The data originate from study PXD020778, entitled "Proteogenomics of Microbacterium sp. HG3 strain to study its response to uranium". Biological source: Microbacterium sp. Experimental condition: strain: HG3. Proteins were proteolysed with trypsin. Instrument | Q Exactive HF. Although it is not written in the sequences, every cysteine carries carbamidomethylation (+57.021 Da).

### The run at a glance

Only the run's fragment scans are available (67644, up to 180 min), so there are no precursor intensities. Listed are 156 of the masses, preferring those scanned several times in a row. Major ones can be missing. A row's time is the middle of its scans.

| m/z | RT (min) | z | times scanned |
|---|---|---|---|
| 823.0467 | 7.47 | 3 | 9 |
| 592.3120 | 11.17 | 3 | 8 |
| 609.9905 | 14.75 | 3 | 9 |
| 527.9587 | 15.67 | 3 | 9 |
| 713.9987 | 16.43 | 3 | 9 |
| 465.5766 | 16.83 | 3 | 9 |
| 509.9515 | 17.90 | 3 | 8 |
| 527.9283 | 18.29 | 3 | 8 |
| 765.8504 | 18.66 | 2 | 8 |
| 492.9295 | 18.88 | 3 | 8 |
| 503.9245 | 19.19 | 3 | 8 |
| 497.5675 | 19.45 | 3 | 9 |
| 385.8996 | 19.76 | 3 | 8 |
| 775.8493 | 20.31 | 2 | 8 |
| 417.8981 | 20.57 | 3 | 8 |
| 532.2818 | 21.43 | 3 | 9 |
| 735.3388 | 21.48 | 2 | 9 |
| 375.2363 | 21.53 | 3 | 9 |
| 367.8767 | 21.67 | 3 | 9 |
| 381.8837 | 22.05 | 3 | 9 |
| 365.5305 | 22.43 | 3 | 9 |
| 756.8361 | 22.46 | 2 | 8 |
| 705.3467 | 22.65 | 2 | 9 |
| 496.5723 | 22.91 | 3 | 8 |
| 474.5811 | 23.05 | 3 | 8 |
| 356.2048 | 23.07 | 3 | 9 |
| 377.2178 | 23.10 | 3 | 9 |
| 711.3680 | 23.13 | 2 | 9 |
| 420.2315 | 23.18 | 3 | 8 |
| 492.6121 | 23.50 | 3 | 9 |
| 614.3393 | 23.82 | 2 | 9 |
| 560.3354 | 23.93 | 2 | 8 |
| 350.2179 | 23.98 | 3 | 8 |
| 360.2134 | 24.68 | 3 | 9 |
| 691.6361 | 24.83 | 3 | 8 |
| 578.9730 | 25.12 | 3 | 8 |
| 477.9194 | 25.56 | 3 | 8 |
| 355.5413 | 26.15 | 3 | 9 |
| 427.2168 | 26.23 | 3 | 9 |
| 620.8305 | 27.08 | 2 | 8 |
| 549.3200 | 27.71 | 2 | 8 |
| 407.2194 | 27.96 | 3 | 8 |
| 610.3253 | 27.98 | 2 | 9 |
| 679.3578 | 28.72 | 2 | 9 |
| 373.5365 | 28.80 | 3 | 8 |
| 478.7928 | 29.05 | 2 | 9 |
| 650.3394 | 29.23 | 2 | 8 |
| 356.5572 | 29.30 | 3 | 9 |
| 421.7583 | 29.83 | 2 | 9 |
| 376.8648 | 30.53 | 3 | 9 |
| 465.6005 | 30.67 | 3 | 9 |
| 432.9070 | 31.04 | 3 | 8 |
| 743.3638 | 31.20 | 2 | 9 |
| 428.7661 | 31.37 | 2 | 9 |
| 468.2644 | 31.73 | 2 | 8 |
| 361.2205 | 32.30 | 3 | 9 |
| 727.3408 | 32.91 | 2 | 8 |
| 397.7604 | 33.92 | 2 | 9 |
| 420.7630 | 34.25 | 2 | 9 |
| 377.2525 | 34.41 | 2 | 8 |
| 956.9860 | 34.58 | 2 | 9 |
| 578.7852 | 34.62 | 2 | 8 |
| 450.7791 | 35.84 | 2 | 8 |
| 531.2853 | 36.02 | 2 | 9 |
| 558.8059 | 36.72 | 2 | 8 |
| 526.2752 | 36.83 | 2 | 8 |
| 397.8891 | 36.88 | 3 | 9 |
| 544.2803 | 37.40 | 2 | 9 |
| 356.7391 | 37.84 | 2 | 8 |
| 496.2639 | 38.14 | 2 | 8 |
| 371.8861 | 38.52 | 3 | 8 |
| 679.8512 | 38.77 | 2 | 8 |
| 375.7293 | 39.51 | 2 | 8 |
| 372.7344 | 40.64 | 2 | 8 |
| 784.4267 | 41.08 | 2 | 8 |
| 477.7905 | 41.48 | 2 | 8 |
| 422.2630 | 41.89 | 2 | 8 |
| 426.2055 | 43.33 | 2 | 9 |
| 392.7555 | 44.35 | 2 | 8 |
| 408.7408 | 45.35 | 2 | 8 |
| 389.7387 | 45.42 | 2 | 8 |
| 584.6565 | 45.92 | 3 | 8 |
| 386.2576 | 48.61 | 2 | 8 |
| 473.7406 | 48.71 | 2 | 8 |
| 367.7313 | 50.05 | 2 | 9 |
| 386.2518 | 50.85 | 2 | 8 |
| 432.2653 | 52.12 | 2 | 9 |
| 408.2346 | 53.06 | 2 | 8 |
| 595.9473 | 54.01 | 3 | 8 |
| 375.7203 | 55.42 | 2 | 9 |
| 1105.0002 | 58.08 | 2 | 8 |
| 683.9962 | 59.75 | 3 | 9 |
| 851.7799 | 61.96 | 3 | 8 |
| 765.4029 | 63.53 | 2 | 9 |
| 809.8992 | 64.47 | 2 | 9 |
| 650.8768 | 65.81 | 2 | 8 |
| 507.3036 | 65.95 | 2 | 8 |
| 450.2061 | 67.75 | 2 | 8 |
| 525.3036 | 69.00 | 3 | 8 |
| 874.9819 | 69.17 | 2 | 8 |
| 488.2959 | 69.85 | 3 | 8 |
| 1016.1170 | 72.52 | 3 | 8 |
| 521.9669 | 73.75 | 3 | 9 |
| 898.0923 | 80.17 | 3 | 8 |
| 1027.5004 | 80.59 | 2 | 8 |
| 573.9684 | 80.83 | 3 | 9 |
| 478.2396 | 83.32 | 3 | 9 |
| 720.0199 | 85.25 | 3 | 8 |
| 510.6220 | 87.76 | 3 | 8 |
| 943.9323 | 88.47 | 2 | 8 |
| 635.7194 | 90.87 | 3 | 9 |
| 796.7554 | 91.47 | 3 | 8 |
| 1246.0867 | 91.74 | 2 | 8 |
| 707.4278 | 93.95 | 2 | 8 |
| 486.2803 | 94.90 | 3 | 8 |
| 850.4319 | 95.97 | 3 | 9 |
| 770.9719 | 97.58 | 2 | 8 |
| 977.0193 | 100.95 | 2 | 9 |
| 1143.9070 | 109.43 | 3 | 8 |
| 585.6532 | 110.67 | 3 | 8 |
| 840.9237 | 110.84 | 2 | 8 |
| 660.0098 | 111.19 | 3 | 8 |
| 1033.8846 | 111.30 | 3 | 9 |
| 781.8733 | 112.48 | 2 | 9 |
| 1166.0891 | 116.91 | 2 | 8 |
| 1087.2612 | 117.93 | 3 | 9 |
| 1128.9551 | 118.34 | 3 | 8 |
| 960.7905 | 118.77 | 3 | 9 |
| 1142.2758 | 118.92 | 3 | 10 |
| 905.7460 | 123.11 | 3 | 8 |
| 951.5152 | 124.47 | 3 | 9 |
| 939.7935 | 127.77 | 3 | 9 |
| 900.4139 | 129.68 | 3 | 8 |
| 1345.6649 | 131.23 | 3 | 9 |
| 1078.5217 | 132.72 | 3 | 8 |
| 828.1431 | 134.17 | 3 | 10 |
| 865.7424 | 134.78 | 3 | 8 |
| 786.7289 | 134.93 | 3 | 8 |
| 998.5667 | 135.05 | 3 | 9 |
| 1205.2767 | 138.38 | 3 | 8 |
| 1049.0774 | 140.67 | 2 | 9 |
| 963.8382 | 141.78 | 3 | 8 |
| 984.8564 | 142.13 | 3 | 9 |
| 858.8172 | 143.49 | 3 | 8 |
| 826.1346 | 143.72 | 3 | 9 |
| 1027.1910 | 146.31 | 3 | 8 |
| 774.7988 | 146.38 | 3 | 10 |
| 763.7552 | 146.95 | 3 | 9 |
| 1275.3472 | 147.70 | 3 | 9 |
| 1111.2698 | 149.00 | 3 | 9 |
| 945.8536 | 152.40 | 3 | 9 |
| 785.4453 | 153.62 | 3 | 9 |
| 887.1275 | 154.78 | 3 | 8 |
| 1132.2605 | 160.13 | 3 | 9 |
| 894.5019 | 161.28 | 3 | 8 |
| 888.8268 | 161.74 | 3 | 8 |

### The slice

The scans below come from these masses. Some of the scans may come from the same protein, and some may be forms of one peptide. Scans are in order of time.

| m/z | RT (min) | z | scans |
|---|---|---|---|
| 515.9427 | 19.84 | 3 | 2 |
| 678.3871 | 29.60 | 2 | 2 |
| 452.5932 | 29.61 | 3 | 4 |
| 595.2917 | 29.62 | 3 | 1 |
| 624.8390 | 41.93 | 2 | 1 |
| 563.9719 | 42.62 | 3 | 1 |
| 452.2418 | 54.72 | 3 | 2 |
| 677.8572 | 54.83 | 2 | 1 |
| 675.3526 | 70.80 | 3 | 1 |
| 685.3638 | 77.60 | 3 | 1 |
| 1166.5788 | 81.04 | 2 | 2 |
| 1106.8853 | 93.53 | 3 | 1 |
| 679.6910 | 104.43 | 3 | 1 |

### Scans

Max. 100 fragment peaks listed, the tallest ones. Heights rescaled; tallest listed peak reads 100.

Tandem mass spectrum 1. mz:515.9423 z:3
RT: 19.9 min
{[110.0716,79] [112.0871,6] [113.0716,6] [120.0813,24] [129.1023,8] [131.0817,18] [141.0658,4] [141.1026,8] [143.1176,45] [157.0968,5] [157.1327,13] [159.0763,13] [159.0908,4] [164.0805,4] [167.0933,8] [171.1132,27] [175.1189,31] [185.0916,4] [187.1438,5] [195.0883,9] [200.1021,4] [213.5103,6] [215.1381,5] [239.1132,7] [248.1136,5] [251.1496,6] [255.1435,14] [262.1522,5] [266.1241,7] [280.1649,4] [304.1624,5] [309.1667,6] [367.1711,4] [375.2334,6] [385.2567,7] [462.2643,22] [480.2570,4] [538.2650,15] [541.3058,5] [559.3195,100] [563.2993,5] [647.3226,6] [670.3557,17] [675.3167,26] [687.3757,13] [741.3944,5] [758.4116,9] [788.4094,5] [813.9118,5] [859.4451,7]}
Possible peptides:
1. ASEHLHLAQPSLSR (confidence 0.99)
Protein: LysR family transcriptional regulator (MLI01_29650, A0A4Y4BCC3, Microbacterium maritypicum)
Peaks accounted for:
ion	m/z
y1	175.12
y2	262.15
y3	375.23
y4	462.26
y5	559.32
y5(2+)	280.16
y6	687.38
y7	758.41
b2	159.08
b5	538.27
b6	675.32
b7	788.41
b8	859.45
y5-H2O	541.31
y6-NH3	670.36
y7-NH3	741.39
b2-H2O	141.07
a2	131.08
a6	647.32
internal PS-CO	157.10
internal PS	185.09
internal AQ	200.10
internal HL	251.15
immonium H	110.07
immonium R-NH3	112.09

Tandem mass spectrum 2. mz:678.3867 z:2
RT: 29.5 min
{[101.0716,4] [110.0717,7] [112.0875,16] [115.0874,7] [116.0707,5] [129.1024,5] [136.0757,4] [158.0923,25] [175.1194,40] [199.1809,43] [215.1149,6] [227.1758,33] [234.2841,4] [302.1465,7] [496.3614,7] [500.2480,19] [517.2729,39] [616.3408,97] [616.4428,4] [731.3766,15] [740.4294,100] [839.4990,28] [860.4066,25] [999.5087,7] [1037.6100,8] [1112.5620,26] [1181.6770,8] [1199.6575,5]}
Possible peptides:
1. LILREDVPTSGR (confidence 0.99)
Peaks accounted for:
ion	m/z
y1	175.12
y5	517.27
y6	616.34
y7	731.38
y8	860.41
b2	227.18
b4	496.36
b6	740.43
b7	839.50
b9	1037.61
y1-NH3	158.09
y2-NH3	215.11
y3-NH3	302.15
y5-NH3	500.25
y10-NH3	1112.56
a2	199.18
immonium R-NH3	112.09

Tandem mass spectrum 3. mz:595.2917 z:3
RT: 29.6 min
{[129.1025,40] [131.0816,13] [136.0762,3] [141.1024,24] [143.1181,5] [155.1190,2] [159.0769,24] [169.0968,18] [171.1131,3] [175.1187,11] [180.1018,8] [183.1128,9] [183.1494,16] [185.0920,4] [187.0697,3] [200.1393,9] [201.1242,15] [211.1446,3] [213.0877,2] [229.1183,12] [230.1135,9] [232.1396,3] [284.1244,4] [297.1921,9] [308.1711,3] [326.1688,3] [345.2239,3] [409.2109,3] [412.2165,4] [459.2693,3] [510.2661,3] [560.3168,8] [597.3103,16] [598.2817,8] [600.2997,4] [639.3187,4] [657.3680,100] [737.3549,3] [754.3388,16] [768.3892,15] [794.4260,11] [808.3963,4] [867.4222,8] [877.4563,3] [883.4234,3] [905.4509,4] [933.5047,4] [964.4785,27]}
Possible peptides: no peptide assigned

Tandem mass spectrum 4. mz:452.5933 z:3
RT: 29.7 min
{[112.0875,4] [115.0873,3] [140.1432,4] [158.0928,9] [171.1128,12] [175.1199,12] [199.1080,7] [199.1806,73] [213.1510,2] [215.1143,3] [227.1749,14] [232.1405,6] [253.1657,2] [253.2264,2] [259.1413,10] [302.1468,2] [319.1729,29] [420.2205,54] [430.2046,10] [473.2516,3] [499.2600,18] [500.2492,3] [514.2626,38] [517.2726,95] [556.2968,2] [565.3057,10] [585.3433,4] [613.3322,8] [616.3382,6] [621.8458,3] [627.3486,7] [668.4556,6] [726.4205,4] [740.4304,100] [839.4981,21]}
The same neutral mass as scan 2, at another charge and at about the same time. Recurring here: that scan's b2, b6, b7, y1, y5 and y6.
Possible peptides:
1. LILREDVPTSGR (confidence 0.99)
Peaks accounted for:
ion	m/z
y1	175.12
y2	232.14
y3	319.17
y4	420.22
y5	517.27
y5(2+)	259.14
y6	616.34
y10(2+)	565.31
y11(2+)	621.85
b2	227.17
b6	740.43
b7	839.50
y1-NH3	158.09
y2-NH3	215.11
y3-NH3	302.15
y5-H2O	499.26
y5-NH3	500.25
y10-H2O(2+)	556.30
y11-NH3(2+)	613.33
a2	199.18
internal PT-CO	171.11
internal PT	199.11
internal LRED	514.26
immonium R-NH3	112.09

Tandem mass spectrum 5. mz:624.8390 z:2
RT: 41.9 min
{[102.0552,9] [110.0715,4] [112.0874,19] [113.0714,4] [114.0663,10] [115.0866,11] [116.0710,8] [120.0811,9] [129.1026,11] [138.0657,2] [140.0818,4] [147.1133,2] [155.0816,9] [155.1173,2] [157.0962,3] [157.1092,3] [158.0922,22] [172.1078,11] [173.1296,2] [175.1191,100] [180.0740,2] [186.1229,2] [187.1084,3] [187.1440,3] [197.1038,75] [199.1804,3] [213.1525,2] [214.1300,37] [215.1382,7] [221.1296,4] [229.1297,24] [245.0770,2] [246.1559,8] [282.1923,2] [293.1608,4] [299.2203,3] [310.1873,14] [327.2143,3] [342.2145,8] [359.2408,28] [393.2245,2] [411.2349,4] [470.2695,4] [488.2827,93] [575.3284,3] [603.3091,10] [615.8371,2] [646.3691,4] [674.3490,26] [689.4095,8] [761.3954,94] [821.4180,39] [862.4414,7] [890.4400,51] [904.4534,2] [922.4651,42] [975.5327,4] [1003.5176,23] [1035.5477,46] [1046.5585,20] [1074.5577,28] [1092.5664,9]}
Possible peptides:
1. GRLTFADELAR (confidence 0.99)
Peaks accounted for:
ion	m/z
y1	175.12
y2	246.16
y3	359.24
y4	488.28
y5	603.31
y6	674.35
y7	821.42
y8	922.47
y9	1035.55
b2	214.13
b3	327.21
b5	575.33
b6	646.37
b7	761.40
b8	890.44
b9	1003.52
b10	1074.56
y1-H2O	157.11
y1-NH3	158.09
y2-NH3	229.13
y3-NH3	342.21
y4-H2O	470.27
y8-H2O	904.45
b2-NH3	197.10
b3-NH3	310.19
b4-NH3	411.23
a3	299.22
a8	862.44
a9	975.53
a10	1046.56
p-H2O(2+)	615.84
internal LT-CO	187.14
internal LT	215.14
internal DE	245.08
immonium E	102.06
immonium R-NH3	112.09
immonium F	120.08

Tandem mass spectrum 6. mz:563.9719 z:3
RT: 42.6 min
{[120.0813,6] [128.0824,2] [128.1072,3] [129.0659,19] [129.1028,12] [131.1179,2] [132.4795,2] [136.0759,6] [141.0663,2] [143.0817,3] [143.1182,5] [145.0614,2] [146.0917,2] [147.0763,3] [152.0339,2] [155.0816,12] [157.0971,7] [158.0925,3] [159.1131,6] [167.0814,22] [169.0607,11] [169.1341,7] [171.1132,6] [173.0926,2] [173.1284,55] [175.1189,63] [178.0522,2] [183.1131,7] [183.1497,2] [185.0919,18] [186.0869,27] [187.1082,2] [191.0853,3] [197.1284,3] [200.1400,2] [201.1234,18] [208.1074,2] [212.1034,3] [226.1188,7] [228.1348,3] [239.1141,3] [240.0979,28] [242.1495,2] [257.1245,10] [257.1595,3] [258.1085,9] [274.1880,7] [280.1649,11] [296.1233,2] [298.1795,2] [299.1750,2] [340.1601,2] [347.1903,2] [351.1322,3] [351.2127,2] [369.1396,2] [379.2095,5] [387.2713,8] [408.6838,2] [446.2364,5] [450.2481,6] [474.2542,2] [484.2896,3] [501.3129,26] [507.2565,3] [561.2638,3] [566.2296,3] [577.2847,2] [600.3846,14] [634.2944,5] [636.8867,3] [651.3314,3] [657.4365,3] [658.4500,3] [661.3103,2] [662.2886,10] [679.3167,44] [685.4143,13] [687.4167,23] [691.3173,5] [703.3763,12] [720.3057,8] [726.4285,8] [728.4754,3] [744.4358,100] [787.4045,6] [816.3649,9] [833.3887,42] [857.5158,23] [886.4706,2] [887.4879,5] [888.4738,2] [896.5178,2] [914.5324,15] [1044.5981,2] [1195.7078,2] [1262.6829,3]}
Possible peptides:
1. IGAHADNPGLGSVNLVR (confidence 0.99)
Peaks accounted for:
ion	m/z
y1	175.12
y2	274.19
y3	387.27
y4	501.31
y5	600.38
y6	687.42
y7	744.44
y8	857.52
y9	914.53
b2	171.11
b3	242.15
b4	379.21
b5	450.25
b7	679.32
b7(2+)	340.16
b9	833.39
y1-NH3	158.09
y2-NH3	257.16
y4-NH3	484.29
y7-H2O	726.43
y9-H2O	896.52
b7-H2O	661.31
b7-NH3	662.29
b9-NH3	816.36
b9-NH3(2+)	408.68
a2	143.12
a4	351.21
internal GA	129.07
internal GS	145.06
internal PG	155.08
internal SV-CO	159.11
internal SV	187.11
internal NL-CO	200.14
internal NP	212.10
internal NL	228.13

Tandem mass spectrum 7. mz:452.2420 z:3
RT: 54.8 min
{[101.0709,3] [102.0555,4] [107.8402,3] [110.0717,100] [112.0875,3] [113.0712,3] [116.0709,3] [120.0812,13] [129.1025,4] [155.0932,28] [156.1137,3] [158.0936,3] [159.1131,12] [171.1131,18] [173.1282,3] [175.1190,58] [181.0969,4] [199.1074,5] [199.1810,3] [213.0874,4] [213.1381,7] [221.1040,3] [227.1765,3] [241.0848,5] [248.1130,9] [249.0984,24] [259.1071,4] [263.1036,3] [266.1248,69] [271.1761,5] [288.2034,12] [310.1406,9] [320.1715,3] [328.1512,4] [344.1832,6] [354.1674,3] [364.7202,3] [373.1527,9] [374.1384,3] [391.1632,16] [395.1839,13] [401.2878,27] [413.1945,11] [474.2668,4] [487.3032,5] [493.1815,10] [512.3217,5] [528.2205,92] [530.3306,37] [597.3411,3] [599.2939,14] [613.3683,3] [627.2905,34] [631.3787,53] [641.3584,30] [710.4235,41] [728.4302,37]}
Possible peptides:
1. HQFDVPTELIR (confidence 0.99)
Protein: DUF1972 domain-containing protein (NMQ05_02745, A0ACD4B720, Microbacterium maritypicum)
Peaks accounted for:
ion	m/z
y1	175.12
y2	288.20
y3	401.29
y4	530.33
y5	631.38
y6	728.43
y6(2+)	364.72
b2	266.12
b3	413.19
b4	528.22
b5	627.29
y1-NH3	158.09
y2-NH3	271.18
y4-H2O	512.32
y5-H2O	613.37
y6-H2O	710.42
b2-H2O	248.11
b2-NH3	249.10
b3-H2O	395.18
a5	599.29
internal PT-CO	171.11
internal PT-H2O	181.10
internal PT	199.11
internal LI-CO	199.18
internal LI	227.18
internal FD	263.10
internal PTE-H2O	310.14
internal PTE	328.15
internal TEL	344.18
internal QFD	391.16
immonium Q	101.07
immonium E	102.06
immonium H	110.07
immonium R-NH3	112.09
immonium F	120.08

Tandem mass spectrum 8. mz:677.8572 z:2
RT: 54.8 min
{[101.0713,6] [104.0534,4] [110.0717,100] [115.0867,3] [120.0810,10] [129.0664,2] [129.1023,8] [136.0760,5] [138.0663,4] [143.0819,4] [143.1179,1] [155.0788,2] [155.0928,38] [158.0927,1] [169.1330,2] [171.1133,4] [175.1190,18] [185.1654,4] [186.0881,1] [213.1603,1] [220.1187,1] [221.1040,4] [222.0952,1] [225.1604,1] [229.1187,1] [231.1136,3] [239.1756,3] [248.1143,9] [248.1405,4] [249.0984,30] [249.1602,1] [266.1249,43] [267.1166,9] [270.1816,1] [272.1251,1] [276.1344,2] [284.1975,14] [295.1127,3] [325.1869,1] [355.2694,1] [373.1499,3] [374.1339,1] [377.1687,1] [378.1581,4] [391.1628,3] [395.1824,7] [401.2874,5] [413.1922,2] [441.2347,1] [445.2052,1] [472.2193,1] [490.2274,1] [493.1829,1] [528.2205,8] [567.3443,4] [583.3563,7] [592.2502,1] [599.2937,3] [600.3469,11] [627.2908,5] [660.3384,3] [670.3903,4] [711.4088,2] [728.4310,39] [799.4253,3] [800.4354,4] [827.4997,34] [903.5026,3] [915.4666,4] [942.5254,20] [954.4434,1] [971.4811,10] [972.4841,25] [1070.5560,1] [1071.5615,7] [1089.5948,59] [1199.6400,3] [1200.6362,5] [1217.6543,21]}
The same neutral mass as scan 7, in a different charge state and at about the same time. The peaks in common include that scan's b2, b3, b4, b5, y1, y3 and y6.
Possible peptides:
1. HQFDVPTELIR (confidence 0.99)
Protein: DUF1972 domain-containing protein (NMQ05_02745, A0ACD4B720, Microbacterium maritypicum)
Peaks accounted for:
ion	m/z
y1	175.12
y3	401.29
y6	728.43
y7	827.50
y8	942.53
y9	1089.59
y10	1217.65
b2	266.12
b3	413.19
b4	528.22
b5	627.29
y1-NH3	158.09
y6-NH3	711.41
y10-H2O	1199.64
y10-NH3	1200.64
b2-H2O	248.11
b2-NH3	249.10
b3-H2O	395.18
a5	599.29
internal QF-CO	248.14
internal QF	276.13
internal QFD	391.16
internal PTEL	441.23
internal QFDV	490.23
immonium Q	101.07
immonium H	110.07
immonium F	120.08
Likely co-fragmented peptide: LGLVGDESPPITR (2+), giving b2 171.11, b3 284.20, y5 583.36, y6 670.39, y9 971.48

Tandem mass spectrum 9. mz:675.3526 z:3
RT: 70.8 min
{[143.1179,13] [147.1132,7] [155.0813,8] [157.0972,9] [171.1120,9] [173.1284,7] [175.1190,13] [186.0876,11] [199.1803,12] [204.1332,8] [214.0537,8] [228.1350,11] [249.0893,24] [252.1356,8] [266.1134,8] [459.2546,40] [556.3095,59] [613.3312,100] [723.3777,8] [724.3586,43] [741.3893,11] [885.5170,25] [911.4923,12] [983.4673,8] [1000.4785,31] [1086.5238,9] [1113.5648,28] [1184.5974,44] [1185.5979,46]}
Possible peptides:
1. GVLDLDHSYLAVQGPPGTGK (confidence 0.99)
Peaks accounted for:
ion	m/z
y1	147.11
y2	204.13
y5	459.25
y6	556.31
y8	741.39
y10	911.49
b2	157.10
b6	613.33
b9	1000.48
b10	1113.56
b11	1184.60
y8-H2O	723.38
y8-NH3	724.36
internal AV-CO	143.12
internal GP	155.08
internal AV	171.11
internal QG	186.09
internal VQ	228.14
internal GPP	252.14
b11 13C	1185.60

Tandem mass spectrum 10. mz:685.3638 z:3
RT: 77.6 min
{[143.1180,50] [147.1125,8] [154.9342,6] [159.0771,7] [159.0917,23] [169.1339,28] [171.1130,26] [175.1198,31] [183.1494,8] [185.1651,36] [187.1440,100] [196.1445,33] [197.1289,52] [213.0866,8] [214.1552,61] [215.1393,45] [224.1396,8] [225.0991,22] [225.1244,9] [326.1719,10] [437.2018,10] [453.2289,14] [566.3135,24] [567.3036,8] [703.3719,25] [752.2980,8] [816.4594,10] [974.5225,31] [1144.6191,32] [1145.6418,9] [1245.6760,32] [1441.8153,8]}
Possible peptides:
1. QIETLSHTGLSALHLMFR (confidence 0.90)
Protein: DUF1972 domain-containing protein (NMQ05_02745, A0ACD4B720, Microbacterium maritypicum)
Peaks accounted for:
ion	m/z
y1	175.12
y3	453.23
y4	566.31
y5	703.37
y6	816.46
y8	974.52
y10	1144.62
y11	1245.68
b2-H2O	224.14
b2-NH3	225.12
b5-H2O	567.30
a2	214.16

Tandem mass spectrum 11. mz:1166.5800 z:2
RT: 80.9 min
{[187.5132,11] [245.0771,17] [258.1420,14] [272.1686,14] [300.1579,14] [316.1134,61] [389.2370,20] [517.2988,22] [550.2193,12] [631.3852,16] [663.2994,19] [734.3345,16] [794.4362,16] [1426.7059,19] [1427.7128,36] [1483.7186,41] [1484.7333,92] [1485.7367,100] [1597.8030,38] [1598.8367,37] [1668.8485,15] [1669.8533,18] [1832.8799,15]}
Possible peptides: unknown
Some peaks fit a peptide that may have been co-isolated: LADEAYALGGSTSAETYLQIEK (2+), giving b3 300.16, y3 389.24, y4 517.30, b6 663.30, b7 734.33, y13 1426.71, y14 1483.72

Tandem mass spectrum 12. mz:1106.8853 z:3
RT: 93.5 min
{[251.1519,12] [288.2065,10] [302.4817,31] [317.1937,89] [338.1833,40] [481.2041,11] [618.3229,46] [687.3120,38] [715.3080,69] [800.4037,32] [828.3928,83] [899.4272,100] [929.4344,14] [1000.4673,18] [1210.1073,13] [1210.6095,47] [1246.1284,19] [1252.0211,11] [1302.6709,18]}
Possible peptides:
1. SFIDDHLAPTGVISEGDFDRVVITDSVDAAR selected as M+1 (confidence 0.60)
Peaks accounted for:
ion	m/z
y3	317.19
y6	618.32
y23(2+)	1210.11
b6	715.31
b7	828.39
b8	899.43
a6	687.31
internal HL	251.15
internal IDDH	481.20
y23(2+) 13C	1210.61

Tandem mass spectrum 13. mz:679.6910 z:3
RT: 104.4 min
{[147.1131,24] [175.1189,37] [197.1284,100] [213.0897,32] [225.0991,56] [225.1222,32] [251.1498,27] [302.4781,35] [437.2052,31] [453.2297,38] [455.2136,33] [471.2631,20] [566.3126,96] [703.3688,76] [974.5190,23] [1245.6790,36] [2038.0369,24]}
Relative to scan 10, this peptide measures about 17.02 Da lighter. Shared peaks include that scan's y1, y3, y4, y5, y8 and y11.
Possible peptides:
1. [Gln->pyro-Glu]-QIETLSHTGLSALHLMFR (confidence 0.90)
Protein: DUF1972 domain-containing protein (NMQ05_02745, A0ACD4B720, Microbacterium maritypicum)
Peaks accounted for:
ion	m/z
y1	175.12
y3	453.23
y4	566.31
y5	703.37
y8	974.52
y11	1245.68
b2	225.12
b4	455.21
b4-H2O	437.21
a2	197.13
internal SH	225.10
internal LH	251.15

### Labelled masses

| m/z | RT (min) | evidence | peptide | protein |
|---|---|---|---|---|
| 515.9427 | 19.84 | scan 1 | ASEHLHLAQPSLSR | LysR family transcriptional regulator (A0A4Y4BCC3) |
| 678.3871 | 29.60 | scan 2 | LILREDVPTSGR | - |
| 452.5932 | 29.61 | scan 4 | LILREDVPTSGR | - |
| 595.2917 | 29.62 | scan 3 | unknown | - |
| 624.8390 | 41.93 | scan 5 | GRLTFADELAR | - |
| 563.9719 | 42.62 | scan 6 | IGAHADNPGLGSVNLVR | - |
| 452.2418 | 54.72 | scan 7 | HQFDVPTELIR | DUF1972 domain-containing protein (A0ACD4B720) |
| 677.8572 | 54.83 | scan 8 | HQFDVPTELIR | DUF1972 domain-containing protein (A0ACD4B720) |
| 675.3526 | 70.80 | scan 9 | GVLDLDHSYLAVQGPPGTGK | - |
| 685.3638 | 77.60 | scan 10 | QIETLSHTGLSALHLMFR | DUF1972 domain-containing protein (A0ACD4B720) |
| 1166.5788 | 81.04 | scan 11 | unknown | - |
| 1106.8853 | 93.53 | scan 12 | SFIDDHLAPTGVISEGDFDRVVITDSVDAAR selected as M+1 (uncertain) | - |
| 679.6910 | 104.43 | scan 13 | [Gln->pyro-Glu]-QIETLSHTGLSALHLMFR | DUF1972 domain-containing protein (A0ACD4B720) |

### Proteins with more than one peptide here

- Scans 7, 8, 10 and 13: 2 peptides of DUF1972 domain-containing protein (NMQ05_02745, A0ACD4B720, Microbacterium maritypicum). These scans cover residues 71-88 and 164-174 of its 398 residues.